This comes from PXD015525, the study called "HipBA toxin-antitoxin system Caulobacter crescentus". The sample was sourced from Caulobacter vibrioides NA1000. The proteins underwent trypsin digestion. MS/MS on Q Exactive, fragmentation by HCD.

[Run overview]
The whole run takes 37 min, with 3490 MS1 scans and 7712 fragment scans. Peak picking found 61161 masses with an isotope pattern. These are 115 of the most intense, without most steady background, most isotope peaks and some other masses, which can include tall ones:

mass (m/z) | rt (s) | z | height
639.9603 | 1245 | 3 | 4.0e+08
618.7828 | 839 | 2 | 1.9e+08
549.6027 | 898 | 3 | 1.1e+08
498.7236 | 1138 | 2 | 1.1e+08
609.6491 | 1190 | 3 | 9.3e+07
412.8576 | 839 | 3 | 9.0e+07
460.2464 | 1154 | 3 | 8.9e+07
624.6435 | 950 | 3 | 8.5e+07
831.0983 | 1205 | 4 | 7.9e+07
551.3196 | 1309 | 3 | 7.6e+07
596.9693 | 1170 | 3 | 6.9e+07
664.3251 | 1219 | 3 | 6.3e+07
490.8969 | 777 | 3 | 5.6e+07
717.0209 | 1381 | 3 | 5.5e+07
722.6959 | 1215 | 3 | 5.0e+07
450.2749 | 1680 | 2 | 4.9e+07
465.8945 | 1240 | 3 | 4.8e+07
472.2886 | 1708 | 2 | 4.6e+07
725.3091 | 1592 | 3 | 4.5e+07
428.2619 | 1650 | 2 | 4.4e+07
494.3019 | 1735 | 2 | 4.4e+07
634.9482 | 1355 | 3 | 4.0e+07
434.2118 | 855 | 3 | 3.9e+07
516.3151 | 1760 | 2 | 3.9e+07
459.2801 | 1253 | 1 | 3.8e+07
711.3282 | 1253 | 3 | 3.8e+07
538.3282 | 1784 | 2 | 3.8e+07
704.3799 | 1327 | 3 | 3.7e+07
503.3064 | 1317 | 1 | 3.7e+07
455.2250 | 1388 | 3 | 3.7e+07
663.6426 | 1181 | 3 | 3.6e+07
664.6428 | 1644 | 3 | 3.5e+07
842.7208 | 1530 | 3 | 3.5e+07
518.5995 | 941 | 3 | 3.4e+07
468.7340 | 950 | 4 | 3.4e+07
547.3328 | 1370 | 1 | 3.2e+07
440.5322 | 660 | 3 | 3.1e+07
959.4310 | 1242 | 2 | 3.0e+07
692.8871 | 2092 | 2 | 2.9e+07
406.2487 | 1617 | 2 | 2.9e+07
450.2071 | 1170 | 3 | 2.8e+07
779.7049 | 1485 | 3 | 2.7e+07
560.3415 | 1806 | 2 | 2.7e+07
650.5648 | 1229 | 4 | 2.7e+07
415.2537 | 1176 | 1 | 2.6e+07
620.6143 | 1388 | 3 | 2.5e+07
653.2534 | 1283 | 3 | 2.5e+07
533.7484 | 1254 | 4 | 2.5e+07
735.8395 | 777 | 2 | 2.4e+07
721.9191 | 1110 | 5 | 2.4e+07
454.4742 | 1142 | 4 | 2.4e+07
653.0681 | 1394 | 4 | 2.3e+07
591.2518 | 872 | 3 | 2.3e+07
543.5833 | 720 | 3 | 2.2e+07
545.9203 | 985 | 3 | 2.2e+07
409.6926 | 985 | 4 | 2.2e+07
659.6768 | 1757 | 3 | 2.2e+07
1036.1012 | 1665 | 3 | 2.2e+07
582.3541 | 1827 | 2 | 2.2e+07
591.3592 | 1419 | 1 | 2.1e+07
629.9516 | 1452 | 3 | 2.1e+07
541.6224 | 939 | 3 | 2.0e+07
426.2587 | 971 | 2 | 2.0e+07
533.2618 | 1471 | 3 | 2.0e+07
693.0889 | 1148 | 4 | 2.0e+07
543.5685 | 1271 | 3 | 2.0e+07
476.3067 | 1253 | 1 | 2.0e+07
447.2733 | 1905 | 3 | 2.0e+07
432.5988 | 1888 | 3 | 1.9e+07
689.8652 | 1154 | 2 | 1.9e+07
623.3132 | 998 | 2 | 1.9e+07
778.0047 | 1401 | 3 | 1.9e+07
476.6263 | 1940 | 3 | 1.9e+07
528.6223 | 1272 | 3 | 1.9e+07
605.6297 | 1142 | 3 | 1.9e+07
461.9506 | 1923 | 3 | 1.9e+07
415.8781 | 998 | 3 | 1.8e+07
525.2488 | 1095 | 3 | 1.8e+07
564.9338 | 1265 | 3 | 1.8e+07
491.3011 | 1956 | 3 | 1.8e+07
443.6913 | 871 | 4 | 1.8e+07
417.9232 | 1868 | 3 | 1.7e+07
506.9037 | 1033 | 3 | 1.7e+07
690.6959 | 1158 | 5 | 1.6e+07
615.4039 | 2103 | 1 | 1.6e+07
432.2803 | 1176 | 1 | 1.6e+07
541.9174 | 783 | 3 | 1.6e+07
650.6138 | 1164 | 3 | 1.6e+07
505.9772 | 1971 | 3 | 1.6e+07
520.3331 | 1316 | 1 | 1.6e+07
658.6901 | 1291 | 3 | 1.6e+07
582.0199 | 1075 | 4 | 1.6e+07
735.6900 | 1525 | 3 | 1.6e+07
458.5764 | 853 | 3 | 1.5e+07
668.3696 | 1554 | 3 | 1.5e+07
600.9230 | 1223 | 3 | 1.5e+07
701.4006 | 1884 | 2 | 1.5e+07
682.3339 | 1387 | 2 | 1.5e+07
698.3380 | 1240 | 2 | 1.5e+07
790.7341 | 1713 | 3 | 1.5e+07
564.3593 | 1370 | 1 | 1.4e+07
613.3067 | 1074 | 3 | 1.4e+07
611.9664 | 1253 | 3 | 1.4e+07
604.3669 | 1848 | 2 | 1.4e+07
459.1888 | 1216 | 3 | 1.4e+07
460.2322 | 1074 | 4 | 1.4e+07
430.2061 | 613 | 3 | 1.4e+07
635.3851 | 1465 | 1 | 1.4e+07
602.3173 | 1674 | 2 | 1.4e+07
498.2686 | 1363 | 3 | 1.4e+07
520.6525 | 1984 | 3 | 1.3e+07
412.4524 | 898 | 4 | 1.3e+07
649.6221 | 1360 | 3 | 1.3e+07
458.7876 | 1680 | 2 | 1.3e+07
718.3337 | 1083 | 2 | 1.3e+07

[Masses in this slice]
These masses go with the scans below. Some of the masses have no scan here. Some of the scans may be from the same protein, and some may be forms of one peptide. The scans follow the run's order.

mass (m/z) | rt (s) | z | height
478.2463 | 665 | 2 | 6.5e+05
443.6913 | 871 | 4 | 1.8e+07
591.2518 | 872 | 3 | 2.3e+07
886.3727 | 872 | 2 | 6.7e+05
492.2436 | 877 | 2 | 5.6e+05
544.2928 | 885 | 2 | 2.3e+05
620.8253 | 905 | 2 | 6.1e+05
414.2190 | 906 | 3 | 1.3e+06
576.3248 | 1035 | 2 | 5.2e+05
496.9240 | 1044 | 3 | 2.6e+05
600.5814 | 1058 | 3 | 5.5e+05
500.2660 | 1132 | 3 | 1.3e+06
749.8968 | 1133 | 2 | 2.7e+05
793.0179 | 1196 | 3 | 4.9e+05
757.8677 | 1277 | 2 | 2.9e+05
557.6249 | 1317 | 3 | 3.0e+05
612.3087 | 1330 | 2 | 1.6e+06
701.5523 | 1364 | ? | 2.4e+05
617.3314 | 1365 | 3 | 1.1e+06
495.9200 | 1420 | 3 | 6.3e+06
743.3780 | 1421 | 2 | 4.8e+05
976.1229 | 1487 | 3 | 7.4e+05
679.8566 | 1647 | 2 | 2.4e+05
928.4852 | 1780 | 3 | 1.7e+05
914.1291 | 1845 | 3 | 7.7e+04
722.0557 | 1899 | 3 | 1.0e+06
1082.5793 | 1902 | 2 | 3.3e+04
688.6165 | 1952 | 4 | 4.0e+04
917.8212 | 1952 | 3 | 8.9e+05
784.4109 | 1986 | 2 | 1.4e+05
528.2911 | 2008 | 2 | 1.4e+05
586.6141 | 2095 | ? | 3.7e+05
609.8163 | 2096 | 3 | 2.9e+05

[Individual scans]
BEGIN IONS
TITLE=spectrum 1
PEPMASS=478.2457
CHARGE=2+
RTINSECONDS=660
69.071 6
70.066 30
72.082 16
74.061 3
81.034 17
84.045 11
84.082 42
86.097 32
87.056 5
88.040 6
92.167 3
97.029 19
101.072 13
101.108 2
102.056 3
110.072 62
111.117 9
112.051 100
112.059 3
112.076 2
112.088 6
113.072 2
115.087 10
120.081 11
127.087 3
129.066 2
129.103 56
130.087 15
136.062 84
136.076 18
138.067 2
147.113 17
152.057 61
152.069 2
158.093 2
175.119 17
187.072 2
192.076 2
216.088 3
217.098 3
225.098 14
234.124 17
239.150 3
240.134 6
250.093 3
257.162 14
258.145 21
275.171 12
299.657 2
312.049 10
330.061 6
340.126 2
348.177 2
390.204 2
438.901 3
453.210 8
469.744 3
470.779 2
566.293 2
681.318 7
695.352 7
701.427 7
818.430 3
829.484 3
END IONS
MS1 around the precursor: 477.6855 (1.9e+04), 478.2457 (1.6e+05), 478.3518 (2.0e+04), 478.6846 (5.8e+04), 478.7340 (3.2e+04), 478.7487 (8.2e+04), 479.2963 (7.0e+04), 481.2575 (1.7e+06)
Candidates:
* HSDIIDQK | 99%
Fragment ions: Imm-Q-17 at 84.045, Imm-K-17 at 84.082, Imm-L/I at 86.097, Imm-D at 88.040, Imm-Q at 101.072, Imm-K at 101.108, Imm-H at 110.072, y1-18 at 129.103, y1-17 at 130.087, y1 at 147.113, b2 at 225.098, y2-18 at 257.162, y2-17 at 258.145, y2 at 275.171, b3 at 340.126, y3 at 390.204, b4 at 453.210, b5 at 566.293, b6 at 681.318, y7 at 818.430

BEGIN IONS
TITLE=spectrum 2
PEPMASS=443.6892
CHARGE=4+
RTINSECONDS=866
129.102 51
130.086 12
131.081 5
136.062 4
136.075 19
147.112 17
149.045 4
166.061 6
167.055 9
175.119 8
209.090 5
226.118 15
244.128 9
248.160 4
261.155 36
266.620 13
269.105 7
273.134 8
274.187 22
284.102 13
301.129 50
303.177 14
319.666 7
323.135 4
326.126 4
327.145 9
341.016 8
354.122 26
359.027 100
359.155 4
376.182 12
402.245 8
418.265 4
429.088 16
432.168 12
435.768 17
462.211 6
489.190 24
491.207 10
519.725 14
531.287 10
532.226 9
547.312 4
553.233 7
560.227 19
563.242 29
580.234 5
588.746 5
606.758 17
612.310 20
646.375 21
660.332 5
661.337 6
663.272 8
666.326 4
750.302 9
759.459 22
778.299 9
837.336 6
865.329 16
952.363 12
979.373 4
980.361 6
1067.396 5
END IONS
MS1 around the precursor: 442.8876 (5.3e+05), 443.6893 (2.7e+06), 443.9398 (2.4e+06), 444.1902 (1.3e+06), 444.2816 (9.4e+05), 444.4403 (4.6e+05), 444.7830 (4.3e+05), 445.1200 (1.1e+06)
Candidates:
* YHMGASSDREFDDNK | 99%
Fragment ions: y1-18 at 129.102, y1-17 at 130.086, y2(2+) at 131.081, Imm-Y at 136.075, y1 at 147.112, y2-17 at 244.128, y2 at 261.155, a2 at 273.134, b2 at 301.129, int HMG at 326.126, y3-17 at 359.155, y3 at 376.182, b3 at 432.168, y7(2+) at 462.211, b4 at 489.190, y4 at 491.207, y8(2+) at 519.725, b5 at 560.227, y9(2+) at 563.242, y10(2+) at 606.758

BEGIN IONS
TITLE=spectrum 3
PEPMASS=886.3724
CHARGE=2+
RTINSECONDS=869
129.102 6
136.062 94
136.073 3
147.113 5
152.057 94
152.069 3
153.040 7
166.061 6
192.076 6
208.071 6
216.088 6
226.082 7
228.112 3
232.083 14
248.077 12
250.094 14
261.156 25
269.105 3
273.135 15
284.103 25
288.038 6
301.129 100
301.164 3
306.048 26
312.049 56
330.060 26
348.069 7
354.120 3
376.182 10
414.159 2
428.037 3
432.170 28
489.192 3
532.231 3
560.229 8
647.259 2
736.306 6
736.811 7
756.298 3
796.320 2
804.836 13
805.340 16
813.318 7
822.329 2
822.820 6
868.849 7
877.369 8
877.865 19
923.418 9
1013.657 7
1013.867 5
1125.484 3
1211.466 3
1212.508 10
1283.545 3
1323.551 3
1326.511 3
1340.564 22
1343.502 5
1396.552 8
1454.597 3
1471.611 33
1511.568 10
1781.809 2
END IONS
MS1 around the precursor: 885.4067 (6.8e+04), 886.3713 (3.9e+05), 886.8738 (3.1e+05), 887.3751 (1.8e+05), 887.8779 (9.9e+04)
The same neutral mass as scan 2, at another charge and at about the same time. Shared peaks include that scan's b2, b3, b4, b5, y1, y2 and y3.
Candidates:
* YHMGASSDREFDDNK | 99%
Fragment ions: y1-18 at 129.102, y1 at 147.113, y2 at 261.156, int HM at 269.105, a2 at 273.135, b2 at 301.129, y3 at 376.182, b3-18 at 414.159, b3 at 432.170, b4 at 489.192, a5 at 532.231, b5 at 560.229, b6 at 647.259, y13(2+) at 736.306, y13(2+) 13C at 736.811, b13(2+) at 756.298, y14-17(2+) at 796.320, y14(2+) at 804.836, y14(2+) 13C at 805.340, b14(2+) at 813.318, prec-18(2+) at 877.369, prec-17(2+) at 877.865, y7 at 923.418, y9 at 1125.484, y10 at 1212.508, y11 at 1283.545, y12-17 at 1323.551, y12 at 1340.564, b12 at 1396.552, y13-17 at 1454.597, y13 at 1471.611, b13 at 1511.568

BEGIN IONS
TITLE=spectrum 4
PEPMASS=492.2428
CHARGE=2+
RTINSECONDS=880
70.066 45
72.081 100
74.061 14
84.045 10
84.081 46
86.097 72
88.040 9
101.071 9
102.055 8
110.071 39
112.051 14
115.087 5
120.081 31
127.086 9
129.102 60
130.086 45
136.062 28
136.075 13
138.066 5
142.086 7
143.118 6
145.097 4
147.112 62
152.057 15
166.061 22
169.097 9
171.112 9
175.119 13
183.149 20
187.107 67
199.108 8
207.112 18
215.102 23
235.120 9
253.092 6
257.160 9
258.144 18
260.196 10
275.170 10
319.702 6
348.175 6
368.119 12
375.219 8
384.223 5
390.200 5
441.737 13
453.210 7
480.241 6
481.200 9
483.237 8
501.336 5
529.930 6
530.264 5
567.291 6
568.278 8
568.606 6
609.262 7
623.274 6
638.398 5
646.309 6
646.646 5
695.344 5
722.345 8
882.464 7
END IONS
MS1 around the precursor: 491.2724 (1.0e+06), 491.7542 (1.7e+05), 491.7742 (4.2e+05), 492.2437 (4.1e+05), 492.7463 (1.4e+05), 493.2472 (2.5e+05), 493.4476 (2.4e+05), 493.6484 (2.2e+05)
Compared with scan 1, the neutral mass is about 27.99 Da heavier. Recurring here: scan 1's y1, y2 and y3. Shifted by that mass: scan 1's b2 to 253.092, b3 to 368.119, b4 to 481.200.
Candidates:
* [+27.9949]-HSDIIDQK | 90%
Fragment ions: Imm-Q-17 at 84.045, Imm-K-17 at 84.081, Imm-L/I at 86.097, Imm-D at 88.040, Imm-Q at 101.071, Imm-H at 110.071, y1-18 at 129.102, y1-17 at 130.086, a1 at 138.066, y1 at 147.112, b1 at 166.061, b2 at 253.092, y2-18 at 257.160, y2-17 at 258.144, y2 at 275.170, b3 at 368.119, y3 at 390.200, a4 at 453.210, b4 at 481.200, prec-18(2+) at 483.237

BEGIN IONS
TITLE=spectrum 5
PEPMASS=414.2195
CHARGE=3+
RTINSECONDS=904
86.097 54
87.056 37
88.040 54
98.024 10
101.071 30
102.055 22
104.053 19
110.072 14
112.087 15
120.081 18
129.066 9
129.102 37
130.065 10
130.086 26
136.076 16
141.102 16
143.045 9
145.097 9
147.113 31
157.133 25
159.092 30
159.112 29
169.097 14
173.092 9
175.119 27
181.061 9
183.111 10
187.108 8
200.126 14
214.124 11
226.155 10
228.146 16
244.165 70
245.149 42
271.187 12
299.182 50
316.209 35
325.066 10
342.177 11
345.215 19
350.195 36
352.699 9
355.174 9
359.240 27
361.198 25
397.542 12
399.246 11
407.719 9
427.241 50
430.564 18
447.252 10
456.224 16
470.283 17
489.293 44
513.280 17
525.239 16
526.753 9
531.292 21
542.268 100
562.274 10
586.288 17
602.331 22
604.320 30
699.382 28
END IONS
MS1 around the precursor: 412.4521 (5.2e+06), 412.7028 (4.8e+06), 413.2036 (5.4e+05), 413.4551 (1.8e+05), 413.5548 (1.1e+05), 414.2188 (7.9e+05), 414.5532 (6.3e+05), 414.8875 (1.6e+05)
Candidates:
* RAAQDPAWTPK | 99%
Fragment ions: Imm-D at 88.040, Imm-Q at 101.071, Imm-R-17 at 112.087, y1-18 at 129.102, y1-17 at 130.086, y1 at 147.113, Imm-W at 159.092, b4(2+) at 214.124, y2-18 at 226.155, b2 at 228.146, y2 at 244.165, a3 at 271.187, b3 at 299.182, y3 at 345.215, y6(2+) at 350.195, int PAW at 355.174, a4 at 399.246, b4 at 427.241, int PAWT at 456.224, y4-18 at 513.280, b5-17 at 525.239, y4 at 531.292, b5 at 542.268, y5 at 602.331, y6 at 699.382

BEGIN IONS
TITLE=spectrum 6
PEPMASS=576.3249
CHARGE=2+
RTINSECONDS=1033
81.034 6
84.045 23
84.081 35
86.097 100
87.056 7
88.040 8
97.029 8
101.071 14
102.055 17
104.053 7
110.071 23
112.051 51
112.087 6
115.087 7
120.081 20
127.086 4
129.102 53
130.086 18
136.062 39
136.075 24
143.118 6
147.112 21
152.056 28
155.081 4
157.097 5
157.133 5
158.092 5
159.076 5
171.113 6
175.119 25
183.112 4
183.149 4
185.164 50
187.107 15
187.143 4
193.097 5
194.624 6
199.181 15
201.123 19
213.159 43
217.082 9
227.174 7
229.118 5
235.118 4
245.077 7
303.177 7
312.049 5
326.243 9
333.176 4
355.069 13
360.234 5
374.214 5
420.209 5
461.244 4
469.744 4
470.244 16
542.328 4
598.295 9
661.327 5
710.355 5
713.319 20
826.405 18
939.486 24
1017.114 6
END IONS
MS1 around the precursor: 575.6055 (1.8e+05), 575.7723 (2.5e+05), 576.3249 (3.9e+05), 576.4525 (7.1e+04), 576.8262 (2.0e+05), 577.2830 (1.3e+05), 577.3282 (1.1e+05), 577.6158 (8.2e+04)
Candidates:
* VLLIDQHGEK | 99%
Fragment ions: Imm-E-18 at 84.045, Imm-K-17 at 84.081, Imm-L/I at 86.097, Imm-D at 88.040, Imm-Q at 101.071, Imm-E at 102.055, Imm-H at 110.071, y1-18 at 129.102, y1-17 at 130.086, y1 at 147.112, a2 at 185.164, b2 at 213.159, b3 at 326.243, y3 at 333.176, y8-18(2+) at 461.244, y5 at 598.295, y6 at 713.319, y7 at 826.405, y8 at 939.486

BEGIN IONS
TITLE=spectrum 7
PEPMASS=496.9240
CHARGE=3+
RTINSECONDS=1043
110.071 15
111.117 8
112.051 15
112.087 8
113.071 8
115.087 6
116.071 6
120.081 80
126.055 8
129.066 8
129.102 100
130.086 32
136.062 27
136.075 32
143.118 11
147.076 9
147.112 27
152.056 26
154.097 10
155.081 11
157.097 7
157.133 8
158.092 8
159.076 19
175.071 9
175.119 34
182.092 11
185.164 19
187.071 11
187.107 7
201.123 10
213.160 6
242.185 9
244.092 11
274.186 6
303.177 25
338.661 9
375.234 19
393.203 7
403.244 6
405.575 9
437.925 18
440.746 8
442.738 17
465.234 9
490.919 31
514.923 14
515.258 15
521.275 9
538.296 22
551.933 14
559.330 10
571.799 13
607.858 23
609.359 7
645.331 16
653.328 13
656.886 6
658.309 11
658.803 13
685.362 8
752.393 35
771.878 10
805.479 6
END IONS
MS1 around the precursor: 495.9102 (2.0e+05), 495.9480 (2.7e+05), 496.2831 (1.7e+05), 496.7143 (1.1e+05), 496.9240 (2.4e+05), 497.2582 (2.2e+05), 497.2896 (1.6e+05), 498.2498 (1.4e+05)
Candidates:
* QAFTLREQPDAGR | 99%
Fragment ions: Imm-R-17 at 112.087, Imm-F at 120.081, y1-17 at 158.092, y1 at 175.119, b2-18 at 182.092, int DAG at 244.092, y3 at 303.177, prec-18(3+) at 490.919, y5 at 515.258, y9(2+) at 521.275, y10(2+) at 571.799, y11(2+) at 645.331

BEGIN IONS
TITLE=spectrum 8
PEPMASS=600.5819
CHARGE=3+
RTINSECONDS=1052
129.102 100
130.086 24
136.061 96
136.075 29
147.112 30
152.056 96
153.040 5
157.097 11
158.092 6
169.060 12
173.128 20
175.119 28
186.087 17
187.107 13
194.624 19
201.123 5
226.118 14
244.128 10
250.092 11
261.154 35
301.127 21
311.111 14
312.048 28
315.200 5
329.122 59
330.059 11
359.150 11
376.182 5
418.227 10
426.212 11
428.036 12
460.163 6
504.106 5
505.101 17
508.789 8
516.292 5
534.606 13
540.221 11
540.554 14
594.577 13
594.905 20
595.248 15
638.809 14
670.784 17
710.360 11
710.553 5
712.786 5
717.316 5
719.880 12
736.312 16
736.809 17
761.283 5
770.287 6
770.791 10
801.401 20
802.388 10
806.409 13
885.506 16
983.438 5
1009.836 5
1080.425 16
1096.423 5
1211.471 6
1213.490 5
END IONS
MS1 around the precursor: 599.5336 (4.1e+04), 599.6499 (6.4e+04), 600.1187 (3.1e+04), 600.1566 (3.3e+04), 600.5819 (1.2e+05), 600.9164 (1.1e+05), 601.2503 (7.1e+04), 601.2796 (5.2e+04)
Candidates:
* [+27.9949]-YHMGASSDREFDDNK | 40%
* none of these | 60%
Fragment ions: y1-18 at 129.102, y1-17 at 130.086, Imm-Y at 136.075, y1 at 147.112, y2-17 at 244.128, b4-18(2+) at 250.092, y2 at 261.154, a2 at 301.127, b2-18 at 311.111, b2 at 329.122, y3-17 at 359.150, y3 at 376.182, b3 at 460.163, prec-18(3+) at 594.577, prec-17(3+) at 594.905, y12(2+) at 670.784, b12(2+) at 712.786, y13(2+) at 736.312, y13(2+) 13C at 736.809, b13-18(2+) at 761.283, b13(2+) at 770.287, b13(2+) 13C at 770.791

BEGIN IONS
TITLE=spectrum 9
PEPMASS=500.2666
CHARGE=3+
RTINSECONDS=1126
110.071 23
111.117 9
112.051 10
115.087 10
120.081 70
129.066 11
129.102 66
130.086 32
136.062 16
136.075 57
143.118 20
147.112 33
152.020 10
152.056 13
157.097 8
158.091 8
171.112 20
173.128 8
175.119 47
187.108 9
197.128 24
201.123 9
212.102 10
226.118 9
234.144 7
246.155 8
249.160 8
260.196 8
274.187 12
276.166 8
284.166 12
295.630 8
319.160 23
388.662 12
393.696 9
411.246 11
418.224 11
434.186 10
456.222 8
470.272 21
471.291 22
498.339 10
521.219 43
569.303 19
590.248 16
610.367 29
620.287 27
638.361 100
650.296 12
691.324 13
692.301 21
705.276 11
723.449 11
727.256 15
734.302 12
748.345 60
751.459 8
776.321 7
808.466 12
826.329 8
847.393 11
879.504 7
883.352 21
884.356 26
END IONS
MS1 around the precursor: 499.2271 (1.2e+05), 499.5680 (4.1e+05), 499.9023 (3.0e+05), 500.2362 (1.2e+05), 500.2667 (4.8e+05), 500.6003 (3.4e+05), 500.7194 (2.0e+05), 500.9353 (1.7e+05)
Candidates:
* AREIPAIGAVSDGDK | 99%
Fragment ions: y1-18 at 129.102, y1-17 at 130.086, y1 at 147.112, b5(2+) at 284.166, y3 at 319.160, y4 at 434.186, b4 at 470.272, y5 at 521.219, a6 at 610.367, y6 at 620.287, b6 at 638.361, y7 at 691.324, y8 at 748.345, b8 at 808.466, b9 at 879.504

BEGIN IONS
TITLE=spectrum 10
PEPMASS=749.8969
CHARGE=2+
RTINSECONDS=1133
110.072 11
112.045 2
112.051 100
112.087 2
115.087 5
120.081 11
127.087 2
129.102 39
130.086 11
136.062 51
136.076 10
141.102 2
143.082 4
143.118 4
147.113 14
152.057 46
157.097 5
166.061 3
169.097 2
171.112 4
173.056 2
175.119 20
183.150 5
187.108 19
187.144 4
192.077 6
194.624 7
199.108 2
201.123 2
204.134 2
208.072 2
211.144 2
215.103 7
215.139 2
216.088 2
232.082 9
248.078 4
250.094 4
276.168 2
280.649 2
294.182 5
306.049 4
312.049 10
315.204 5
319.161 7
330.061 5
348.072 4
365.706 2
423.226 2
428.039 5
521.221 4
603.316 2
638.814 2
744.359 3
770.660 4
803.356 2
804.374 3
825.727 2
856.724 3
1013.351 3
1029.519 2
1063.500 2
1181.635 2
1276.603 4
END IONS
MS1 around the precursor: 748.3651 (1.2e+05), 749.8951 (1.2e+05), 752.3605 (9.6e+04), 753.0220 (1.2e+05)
The same neutral mass as scan 9, in a different charge state and at about the same time. Recurring here: scan 9's y1, y3 and y5.
Candidates:
* AREIPAIGAVSDGDK | 90%
Fragment ions: Imm-R-17 at 112.087, y1-18 at 129.102, y1-17 at 130.086, y1 at 147.113, y3 at 319.161, y5 at 521.221, y11 at 1029.519

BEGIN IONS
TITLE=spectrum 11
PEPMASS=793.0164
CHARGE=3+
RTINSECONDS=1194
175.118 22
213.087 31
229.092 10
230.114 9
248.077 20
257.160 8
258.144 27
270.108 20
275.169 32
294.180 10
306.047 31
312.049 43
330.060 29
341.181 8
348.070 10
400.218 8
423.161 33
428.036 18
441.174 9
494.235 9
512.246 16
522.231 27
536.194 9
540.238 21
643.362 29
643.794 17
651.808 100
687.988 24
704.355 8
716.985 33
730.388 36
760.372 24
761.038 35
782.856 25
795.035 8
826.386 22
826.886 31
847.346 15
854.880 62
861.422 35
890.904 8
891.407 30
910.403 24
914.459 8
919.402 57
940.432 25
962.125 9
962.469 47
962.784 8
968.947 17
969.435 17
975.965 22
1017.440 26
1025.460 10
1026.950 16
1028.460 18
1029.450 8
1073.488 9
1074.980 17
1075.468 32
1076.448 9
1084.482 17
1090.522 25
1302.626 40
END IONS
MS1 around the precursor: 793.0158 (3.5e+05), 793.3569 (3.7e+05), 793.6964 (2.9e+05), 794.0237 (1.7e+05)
Candidates:
* GGGGPDVEGSFDPDQTMSPRDQK | 99%
Fragment ions: int PD at 213.087, b4 at 229.092, int QT at 230.114, y2-18 at 257.160, y2-17 at 258.144, int GPD at 270.108, y2 at 275.169, b6-18 at 423.161, b6 at 441.174, a7 at 512.246, b7-18 at 522.231, b7 at 540.238, y5 at 643.362, y11(2+) at 651.808, y6 at 730.388, y13(2+) at 782.856, y14(2+) at 826.386, y14(2+) 13C at 826.886, y15(2+) at 854.880, y7 at 861.422, y16-18(2+) at 910.403, y16(2+) at 919.402, y8 at 962.469, y17(2+) at 968.947, y18-18(2+) at 1017.440, y9-17 at 1073.488, y19(2+) at 1074.980, y9 at 1090.522, y11 at 1302.626

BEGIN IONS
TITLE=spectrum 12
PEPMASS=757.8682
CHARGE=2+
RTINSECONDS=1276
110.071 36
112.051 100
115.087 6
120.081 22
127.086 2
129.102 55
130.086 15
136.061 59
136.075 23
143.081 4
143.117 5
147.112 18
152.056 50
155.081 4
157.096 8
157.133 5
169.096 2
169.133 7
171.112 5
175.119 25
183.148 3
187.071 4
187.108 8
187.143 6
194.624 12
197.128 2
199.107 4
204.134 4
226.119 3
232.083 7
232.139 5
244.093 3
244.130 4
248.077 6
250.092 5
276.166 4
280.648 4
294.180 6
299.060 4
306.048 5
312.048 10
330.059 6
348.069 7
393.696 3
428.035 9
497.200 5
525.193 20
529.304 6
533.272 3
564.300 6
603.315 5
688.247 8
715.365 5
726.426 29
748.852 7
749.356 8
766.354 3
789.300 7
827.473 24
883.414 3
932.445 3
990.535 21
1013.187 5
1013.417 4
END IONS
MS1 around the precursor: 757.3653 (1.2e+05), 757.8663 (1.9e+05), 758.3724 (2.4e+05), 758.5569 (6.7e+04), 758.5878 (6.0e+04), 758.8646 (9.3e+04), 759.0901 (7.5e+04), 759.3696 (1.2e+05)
Candidates:
* [+27.9949]-TEEHYTPLNNIR | 30%
* none of these | 70%
Fragment ions: Imm-H at 110.071, Imm-Y at 136.075, y1 at 175.119, a4 at 497.200, b4 at 525.193, y9(2+) at 564.300, y6 at 726.426, prec-18(2+) at 748.852, prec-17(2+) at 749.356, b6 at 789.300, y7 at 827.473, y8 at 990.535

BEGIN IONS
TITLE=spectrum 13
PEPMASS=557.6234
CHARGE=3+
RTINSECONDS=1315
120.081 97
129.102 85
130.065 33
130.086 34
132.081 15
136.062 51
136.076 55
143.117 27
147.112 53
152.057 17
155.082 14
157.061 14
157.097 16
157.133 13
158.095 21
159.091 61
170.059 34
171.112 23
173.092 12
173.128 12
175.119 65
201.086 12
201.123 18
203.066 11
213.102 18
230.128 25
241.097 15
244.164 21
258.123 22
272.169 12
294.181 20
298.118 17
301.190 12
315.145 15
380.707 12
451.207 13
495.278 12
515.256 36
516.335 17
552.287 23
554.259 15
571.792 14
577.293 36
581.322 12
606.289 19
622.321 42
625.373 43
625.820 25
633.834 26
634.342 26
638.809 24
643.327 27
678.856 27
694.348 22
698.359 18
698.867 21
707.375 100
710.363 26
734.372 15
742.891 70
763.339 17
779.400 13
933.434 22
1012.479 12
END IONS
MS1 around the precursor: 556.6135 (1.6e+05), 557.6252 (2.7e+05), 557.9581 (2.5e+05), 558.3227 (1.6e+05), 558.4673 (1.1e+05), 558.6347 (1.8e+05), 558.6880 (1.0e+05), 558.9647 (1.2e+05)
Candidates:
* WAGLTLPGDEDRRGK | 99%
Fragment ions: y1-18 at 129.102, y1-17 at 130.086, y1 at 147.112, Imm-W at 159.091, a2 at 230.128, b2 at 258.123, b3 at 315.145, y6(2+) at 380.707, y9(2+) at 515.256, y4 at 516.335, y10(2+) at 571.792, y11(2+) at 622.321, y12(2+) at 678.856, y13-18(2+) at 698.359, y13-17(2+) at 698.867, y13(2+) at 707.375, b13(2+) at 734.372, y14(2+) at 742.891, y9-17 at 1012.479

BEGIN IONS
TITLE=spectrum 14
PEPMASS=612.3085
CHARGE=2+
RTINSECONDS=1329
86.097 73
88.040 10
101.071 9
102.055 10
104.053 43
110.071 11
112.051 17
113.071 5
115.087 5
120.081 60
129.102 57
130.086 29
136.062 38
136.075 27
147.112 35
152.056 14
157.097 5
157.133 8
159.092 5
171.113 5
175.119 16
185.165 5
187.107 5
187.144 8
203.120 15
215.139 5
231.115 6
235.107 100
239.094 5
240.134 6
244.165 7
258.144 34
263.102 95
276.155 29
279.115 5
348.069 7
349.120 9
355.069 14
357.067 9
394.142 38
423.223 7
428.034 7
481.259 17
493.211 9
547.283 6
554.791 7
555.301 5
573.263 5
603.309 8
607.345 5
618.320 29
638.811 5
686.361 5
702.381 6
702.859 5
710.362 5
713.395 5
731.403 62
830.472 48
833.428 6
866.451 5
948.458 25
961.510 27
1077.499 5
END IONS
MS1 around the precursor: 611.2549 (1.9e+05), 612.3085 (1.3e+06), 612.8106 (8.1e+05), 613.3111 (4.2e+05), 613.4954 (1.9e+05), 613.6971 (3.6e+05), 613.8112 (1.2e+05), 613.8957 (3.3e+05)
Candidates:
* DFMVLARDEK | 99%
Fragment ions: Imm-L/I at 86.097, a1 at 88.040, Imm-E at 102.055, Imm-M at 104.053, Imm-F at 120.081, y1-18 at 129.102, y1-17 at 130.086, y1 at 147.112, int MV-28 at 203.120, int MV at 231.115, a2 at 235.107, y2-18 at 258.144, b2 at 263.102, y2 at 276.155, int FM at 279.115, b3 at 394.142, y8(2+) at 481.259, b4 at 493.211, y4 at 547.283, y9(2+) at 554.791, y5 at 618.320, y6-18 at 713.395, y6 at 731.403, y7 at 830.472, b7 at 833.428, b8 at 948.458, y8 at 961.510, b9 at 1077.499

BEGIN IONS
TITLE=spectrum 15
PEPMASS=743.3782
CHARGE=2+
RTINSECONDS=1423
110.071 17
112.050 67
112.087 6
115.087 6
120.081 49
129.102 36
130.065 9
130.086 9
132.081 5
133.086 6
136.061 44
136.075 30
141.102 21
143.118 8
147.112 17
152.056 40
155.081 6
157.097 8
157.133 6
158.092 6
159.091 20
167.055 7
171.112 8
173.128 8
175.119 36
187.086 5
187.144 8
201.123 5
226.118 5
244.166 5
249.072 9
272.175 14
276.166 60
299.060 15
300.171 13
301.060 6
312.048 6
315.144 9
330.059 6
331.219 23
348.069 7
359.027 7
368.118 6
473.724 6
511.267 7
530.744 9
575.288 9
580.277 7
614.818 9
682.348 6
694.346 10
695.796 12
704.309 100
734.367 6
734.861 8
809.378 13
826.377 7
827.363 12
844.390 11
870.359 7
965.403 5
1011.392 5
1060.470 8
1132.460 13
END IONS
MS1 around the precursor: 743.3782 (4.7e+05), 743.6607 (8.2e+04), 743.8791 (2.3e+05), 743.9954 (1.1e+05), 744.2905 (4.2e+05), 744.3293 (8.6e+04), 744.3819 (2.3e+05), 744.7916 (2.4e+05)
Against scan 13, this peptide measures about 185.11 Da lighter. The peaks in common include that scan's b3. Shifted by that mass, divided by the ion's charge: that scan's y4 to 331.219 (y2 here), y13(2+) to 614.818 (y11(2+) here).
Candidates:
* WAGLTLPGDEDRR | 99%
Fragment ions: Imm-R-17 at 112.087, y1-17 at 158.092, Imm-W at 159.091, y1 at 175.119, b3 at 315.144, y2 at 331.219, b5-18 at 511.267, y4 at 575.288, y11(2+) at 614.818, prec-18(2+) at 734.367, prec-17(2+) at 734.861, y7-18 at 826.377, y7-17 at 827.363, y7 at 844.390

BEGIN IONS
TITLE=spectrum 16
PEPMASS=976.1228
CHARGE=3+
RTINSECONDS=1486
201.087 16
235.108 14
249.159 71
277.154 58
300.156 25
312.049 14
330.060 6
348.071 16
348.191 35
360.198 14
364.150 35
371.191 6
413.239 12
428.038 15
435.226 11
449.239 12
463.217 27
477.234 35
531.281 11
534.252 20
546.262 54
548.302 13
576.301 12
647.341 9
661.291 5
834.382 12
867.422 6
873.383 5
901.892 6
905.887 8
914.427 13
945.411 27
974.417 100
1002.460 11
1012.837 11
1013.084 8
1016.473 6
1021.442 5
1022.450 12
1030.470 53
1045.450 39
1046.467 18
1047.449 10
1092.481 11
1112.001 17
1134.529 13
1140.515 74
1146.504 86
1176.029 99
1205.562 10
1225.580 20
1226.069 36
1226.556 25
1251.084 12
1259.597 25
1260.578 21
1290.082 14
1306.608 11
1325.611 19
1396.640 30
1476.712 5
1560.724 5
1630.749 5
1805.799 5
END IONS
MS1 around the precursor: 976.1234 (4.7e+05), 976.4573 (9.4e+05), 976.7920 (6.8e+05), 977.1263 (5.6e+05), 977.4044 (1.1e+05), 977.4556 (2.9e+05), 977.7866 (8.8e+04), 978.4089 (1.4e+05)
Candidates:
* IYAEVAGYGLSGDAYHITAPSEDGEGGAR | 99%
Fragment ions: int AE at 201.087, int YA at 235.108, a2 at 249.159, b2 at 277.154, int AEV at 300.156, b3 at 348.191, y4 at 360.198, int YAE at 364.150, int AEVA at 371.191, a4 at 449.239, int YAEV at 463.217, b4 at 477.234, y6 at 546.262, b5 at 576.301, b6 at 647.341, y7 at 661.291, b16(2+) at 834.382, b8 at 867.422, y17(2+) at 873.383, y18(2+) at 901.892, y19(2+) at 945.411, y10 at 974.417, y21(2+) at 1030.470, y11 at 1045.450, y22(2+) at 1112.001, y23(2+) at 1140.515, y12 at 1146.504, y24(2+) at 1176.029, y25(2+) at 1225.580, y13 at 1259.597, y26(2+) at 1290.082, y27(2+) at 1325.611, y14 at 1396.640, y16 at 1630.749

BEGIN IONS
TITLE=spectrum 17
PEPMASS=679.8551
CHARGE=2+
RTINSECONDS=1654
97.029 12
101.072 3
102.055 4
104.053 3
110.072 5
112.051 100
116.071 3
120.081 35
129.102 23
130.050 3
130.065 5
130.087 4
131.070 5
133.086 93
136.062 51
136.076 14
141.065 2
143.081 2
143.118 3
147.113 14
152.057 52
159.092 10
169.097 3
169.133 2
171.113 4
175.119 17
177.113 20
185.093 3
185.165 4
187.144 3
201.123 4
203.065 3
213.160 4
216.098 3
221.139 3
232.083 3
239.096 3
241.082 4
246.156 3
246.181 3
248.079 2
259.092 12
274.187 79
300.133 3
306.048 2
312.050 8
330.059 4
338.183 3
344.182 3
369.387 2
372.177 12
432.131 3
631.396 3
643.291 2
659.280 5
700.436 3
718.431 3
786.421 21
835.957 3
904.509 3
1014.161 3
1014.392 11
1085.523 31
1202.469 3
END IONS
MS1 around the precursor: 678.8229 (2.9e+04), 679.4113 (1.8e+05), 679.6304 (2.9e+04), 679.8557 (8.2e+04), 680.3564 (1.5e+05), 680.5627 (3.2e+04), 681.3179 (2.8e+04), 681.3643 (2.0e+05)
Candidates: no peptide assigned

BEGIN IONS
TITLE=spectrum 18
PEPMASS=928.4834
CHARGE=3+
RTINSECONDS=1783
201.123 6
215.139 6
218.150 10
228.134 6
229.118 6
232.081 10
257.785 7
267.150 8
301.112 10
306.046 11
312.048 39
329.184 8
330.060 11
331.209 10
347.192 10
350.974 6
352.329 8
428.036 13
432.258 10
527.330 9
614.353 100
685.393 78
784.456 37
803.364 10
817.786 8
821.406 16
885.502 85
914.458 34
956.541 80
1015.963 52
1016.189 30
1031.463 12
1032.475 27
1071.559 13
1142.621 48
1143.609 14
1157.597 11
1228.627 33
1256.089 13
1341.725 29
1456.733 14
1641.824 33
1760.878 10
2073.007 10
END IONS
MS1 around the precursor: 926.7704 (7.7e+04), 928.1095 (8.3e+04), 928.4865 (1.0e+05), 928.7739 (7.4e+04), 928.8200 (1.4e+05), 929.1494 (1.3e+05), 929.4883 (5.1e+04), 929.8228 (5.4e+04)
Candidates:
* VATVRPDW[+31.9898]LSALDGQWATVAPAVEAK | 80%
* none of these | 20%
Fragment ions: y2-17 at 201.123, y2 at 218.150, int LD at 229.118, int DGQ at 301.112, y3-18 at 329.184, y3 at 347.192, b5 at 527.330, y6 at 614.353, y7 at 685.393, y8 at 784.456, b15(2+) at 821.406, y9 at 885.502, b16(2+) at 914.458, y10 at 956.541, y11 at 1142.621, b10 at 1157.597, b11 at 1228.627, b12 at 1341.725, b13 at 1456.733, b15 at 1641.824

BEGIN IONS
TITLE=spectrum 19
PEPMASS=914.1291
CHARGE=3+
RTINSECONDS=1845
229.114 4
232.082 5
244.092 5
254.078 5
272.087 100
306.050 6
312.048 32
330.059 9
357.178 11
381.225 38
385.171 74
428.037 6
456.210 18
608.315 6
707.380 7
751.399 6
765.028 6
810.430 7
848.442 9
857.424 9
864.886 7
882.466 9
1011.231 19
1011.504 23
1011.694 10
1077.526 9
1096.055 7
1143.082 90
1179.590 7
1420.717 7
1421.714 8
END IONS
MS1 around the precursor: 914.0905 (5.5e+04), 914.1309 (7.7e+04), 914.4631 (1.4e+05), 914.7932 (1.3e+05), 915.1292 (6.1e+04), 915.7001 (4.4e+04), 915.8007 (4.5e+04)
Candidates:
* [+27.9949]-DQIAPPTINLDNPDVEVAMNLAPHK | 35%
* none of these | 65%
Fragment ions: a2 at 244.092, b2-18 at 254.078, b2 at 272.087, a3 at 357.178, y3 at 381.225, b3 at 385.171, b4 at 456.210, y7 at 810.430, y21(2+) at 1143.082, y13 at 1420.717, y13 13C at 1421.714

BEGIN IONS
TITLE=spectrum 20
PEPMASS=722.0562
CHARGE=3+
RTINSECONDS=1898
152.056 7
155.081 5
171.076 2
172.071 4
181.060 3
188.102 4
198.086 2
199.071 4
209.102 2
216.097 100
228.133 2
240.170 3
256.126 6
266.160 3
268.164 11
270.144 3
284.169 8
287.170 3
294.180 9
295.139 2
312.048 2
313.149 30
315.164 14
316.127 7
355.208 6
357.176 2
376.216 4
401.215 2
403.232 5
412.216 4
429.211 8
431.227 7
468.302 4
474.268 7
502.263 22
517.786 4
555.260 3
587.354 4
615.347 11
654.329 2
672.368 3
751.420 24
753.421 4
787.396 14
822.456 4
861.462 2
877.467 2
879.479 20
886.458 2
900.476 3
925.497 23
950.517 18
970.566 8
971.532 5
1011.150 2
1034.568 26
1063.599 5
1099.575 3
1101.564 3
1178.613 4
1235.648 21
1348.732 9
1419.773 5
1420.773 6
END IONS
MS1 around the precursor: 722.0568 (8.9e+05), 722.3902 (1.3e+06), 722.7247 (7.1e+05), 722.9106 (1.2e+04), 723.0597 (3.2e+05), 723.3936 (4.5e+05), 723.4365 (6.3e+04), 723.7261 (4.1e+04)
Candidates:
* TNVPGLYAIGDIAGAPWLAHK | 99%
Fragment ions: int PG at 155.081, a2 at 188.102, b2-18 at 198.086, b2-17 at 199.071, int AH at 209.102, b2 at 216.097, y2-18 at 266.160, int PGL at 268.164, y2 at 284.169, a3 at 287.170, b3 at 315.164, y3 at 355.208, int AIGD at 357.176, y6(2+) at 376.216, b4 at 412.216, int PGLY at 431.227, int PGLYA at 502.263, int PGLYAI at 615.347, y6 at 751.420, y7 at 822.456, y8 at 879.479, y18(2+) at 925.497, y9 at 950.517, y10 at 1063.599, b11 at 1101.564, y11 at 1178.613, y12 at 1235.648, y13 at 1348.732, y14 at 1419.773, y14 13C at 1420.773

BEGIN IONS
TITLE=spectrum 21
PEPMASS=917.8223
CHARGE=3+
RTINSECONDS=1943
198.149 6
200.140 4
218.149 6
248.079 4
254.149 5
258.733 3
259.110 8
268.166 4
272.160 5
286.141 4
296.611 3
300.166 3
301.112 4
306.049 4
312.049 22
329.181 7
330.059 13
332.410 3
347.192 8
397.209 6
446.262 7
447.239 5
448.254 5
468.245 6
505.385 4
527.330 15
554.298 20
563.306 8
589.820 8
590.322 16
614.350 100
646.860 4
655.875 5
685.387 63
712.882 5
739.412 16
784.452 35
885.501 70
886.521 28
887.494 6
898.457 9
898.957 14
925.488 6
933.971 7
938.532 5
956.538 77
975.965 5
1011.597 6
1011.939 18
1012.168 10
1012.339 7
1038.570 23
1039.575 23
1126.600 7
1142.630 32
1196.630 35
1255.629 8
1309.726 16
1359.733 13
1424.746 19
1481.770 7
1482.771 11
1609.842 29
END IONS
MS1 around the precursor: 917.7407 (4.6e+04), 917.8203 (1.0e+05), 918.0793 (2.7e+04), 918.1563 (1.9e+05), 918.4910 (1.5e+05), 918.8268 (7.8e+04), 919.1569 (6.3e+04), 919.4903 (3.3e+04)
Candidates:
* VATVRPDWLSALDGQWATVAPAVEAK | 99%
Fragment ions: y2-18 at 200.140, y2 at 218.149, b3-18 at 254.149, int VAP at 268.166, b3 at 272.160, int LDG at 286.141, int DGQ at 301.112, y3-18 at 329.181, y3 at 347.192, int PAVE at 397.209, y4 at 446.262, int PAVEA at 468.245, b5 at 527.330, b10-18(2+) at 554.298, b10(2+) at 563.306, b11-18(2+) at 589.820, y6 at 614.350, b12-17(2+) at 646.860, y7 at 685.387, b13(2+) at 712.882, b7 at 739.412, y8 at 784.452, y9 at 885.501, b16(2+) at 898.457, b16(2+) 13C at 898.957, b8 at 925.488, b17(2+) at 933.971, y10-18 at 938.532, y10 at 956.538, b9 at 1038.570, b9 13C at 1039.575, y11 at 1142.630, b11 at 1196.630, b12 at 1309.726, b13 at 1424.746, b14 at 1481.770, b14 13C at 1482.771, b15 at 1609.842

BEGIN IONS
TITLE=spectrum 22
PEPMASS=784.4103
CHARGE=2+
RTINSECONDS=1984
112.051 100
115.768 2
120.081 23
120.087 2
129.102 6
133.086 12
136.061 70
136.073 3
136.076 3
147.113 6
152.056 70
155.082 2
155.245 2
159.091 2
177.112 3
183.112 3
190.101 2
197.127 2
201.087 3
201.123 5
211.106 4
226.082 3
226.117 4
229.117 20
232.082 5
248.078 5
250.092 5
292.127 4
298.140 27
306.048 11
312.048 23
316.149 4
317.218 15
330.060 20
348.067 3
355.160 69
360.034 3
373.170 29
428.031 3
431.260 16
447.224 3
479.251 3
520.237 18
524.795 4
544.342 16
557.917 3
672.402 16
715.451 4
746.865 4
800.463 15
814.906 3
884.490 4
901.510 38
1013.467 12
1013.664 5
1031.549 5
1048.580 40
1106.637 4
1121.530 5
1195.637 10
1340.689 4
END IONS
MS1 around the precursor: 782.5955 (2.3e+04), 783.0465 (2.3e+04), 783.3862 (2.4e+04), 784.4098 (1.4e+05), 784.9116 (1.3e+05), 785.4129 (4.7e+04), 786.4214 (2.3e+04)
Candidates:
* [+27.9949]-TVSGFFTQQLNGLK | 90%
Fragment ions: Imm-F at 120.081, y1-18 at 129.102, y1 at 147.113, a2 at 201.123, b2-18 at 211.106, b2 at 229.117, int SGF at 292.127, b3-18 at 298.140, b3 at 316.149, y3 at 317.218, b4-18 at 355.160, b4 at 373.170, y4 at 431.260, b5 at 520.237, y9(2+) at 524.795, y5 at 544.342, y6 at 672.402, y7 at 800.463, y8-17 at 884.490, y8 at 901.510, y9-17 at 1031.549, y9 at 1048.580, y10 at 1195.637

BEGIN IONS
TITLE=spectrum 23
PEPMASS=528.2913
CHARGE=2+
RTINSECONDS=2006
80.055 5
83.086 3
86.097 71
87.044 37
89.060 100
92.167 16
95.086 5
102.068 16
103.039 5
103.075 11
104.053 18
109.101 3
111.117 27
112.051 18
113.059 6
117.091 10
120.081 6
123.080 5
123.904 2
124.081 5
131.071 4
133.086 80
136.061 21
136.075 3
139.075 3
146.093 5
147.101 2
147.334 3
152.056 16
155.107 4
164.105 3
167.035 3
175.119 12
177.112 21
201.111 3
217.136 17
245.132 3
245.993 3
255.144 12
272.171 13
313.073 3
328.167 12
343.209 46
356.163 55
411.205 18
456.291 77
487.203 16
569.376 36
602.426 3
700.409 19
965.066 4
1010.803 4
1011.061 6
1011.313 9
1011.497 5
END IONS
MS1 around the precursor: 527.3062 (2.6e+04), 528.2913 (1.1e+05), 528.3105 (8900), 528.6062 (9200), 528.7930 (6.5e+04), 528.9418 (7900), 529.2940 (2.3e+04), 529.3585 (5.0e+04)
Candidates:
* [-17.0265]-QMIMILAPR | 99%
Fragment ions: Imm-L/I at 86.097, Imm-M at 104.053, y1 at 175.119, int MI-28 at 217.136, int MI at 245.132, y2-17 at 255.144, y2 at 272.171, a3 at 328.167, y3 at 343.209, b3 at 356.163, y4 at 456.291, b4 at 487.203, y5 at 569.376, y6 at 700.409

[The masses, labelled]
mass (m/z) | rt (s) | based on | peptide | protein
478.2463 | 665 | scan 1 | HSDIIDQK | sucA
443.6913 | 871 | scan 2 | YHMGASSDREFDDNK | sucA
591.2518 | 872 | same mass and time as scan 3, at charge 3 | YHMGASSDREFDDNK | sucA
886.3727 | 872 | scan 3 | YHMGASSDREFDDNK | sucA
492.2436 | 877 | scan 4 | [+27.9949]-HSDIIDQK | sucA
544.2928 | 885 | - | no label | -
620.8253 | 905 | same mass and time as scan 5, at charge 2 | RAAQDPAWTPK | sucA
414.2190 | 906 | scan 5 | RAAQDPAWTPK | sucA
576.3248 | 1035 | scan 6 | VLLIDQHGEK | infC
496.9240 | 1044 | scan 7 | QAFTLREQPDAGR | sucA
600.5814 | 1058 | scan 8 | [+27.9949]-YHMGASSDREFDDNK (only a guess) | sucA, if the peptide is right
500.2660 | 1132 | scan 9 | AREIPAIGAVSDGDK | Dihydrolipoyl dehydrogenase (A0A0H3C955)
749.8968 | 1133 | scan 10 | AREIPAIGAVSDGDK | Dihydrolipoyl dehydrogenase (A0A0H3C955)
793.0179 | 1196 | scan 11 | GGGGPDVEGSFDPDQTMSPRDQK | 3-oxoacyl-[acyl-carrier-protein] synthase 2 (A0A0H3CA77)
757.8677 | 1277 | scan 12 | [+27.9949]-TEEHYTPLNNIR (only a guess) | sucA, if the peptide is right
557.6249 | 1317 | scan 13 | WAGLTLPGDEDRRGK | sucA
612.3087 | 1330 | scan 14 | DFMVLARDEK | argD2
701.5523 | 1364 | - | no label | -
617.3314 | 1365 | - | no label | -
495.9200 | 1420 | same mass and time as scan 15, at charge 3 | WAGLTLPGDEDRR | sucA
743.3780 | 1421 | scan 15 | WAGLTLPGDEDRR | sucA
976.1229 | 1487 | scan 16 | IYAEVAGYGLSGDAYHITAPSEDGEGGAR | 3-oxoacyl-[acyl-carrier-protein] synthase 2 (A0A0H3CA77)
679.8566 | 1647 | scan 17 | no label | -
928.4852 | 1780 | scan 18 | VATVRPDW[+31.9898]LSALDGQWATVAPAVEAK (uncertain) | sucA, if the peptide is right
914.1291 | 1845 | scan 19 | [+27.9949]-DQIAPPTINLDNPDVEVAMNLAPHK (only a guess) | 3-oxoacyl-[acyl-carrier-protein] synthase 2 (A0A0H3CA77), if the peptide is right
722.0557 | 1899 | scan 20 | TNVPGLYAIGDIAGAPWLAHK | Dihydrolipoyl dehydrogenase (A0A0H3C955)
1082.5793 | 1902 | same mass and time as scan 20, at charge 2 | TNVPGLYAIGDIAGAPWLAHK | Dihydrolipoyl dehydrogenase (A0A0H3C955)
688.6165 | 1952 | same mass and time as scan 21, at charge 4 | VATVRPDWLSALDGQWATVAPAVEAK | sucA
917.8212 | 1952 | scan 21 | VATVRPDWLSALDGQWATVAPAVEAK | sucA
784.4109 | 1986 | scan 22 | [+27.9949]-TVSGFFTQQLNGLK | argD2
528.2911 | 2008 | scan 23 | [-17.0265]-QMIMILAPR | infC
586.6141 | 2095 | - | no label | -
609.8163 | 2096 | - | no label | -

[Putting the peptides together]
- Scans 1, 2, 3, 4, 5, 7, 13, 15 and 21: 7 peptides of 2-oxoglutarate dehydrogenase E1 component (sucA, A0A0H3C4B5). These scans cover residues 60-70, 72-97, 333-347, 374-386, 574-588 and 669-676 of its 987 residues. Scans 8, 12 and 18 may belong here too.
- Scans 6 and 23: 2 peptides of Translation initiation factor IF-3 (infC, B8H312). These scans cover residues 21-30 and 165-173 of its 173 residues.
- Scans 9, 10 and 20: 2 peptides of Dihydrolipoyl dehydrogenase (CCNA_01805, A0A0H3C955). These scans cover residues 150-164 and 303-323 of its 466 residues.
- Scans 11 and 16: 2 peptides of 3-oxoacyl-[acyl-carrier-protein] synthase 2 (CCNA_01750, A0A0H3CA77). These scans cover residues 59-81 and 268-296 of its 426 residues. Scan 19 may belong here too.
- Scans 14 and 22: 2 peptides of Acetylornithine aminotransferase 2 (argD2, Q9A652). These scans cover residues 312-325 and 352-361 of its 405 residues.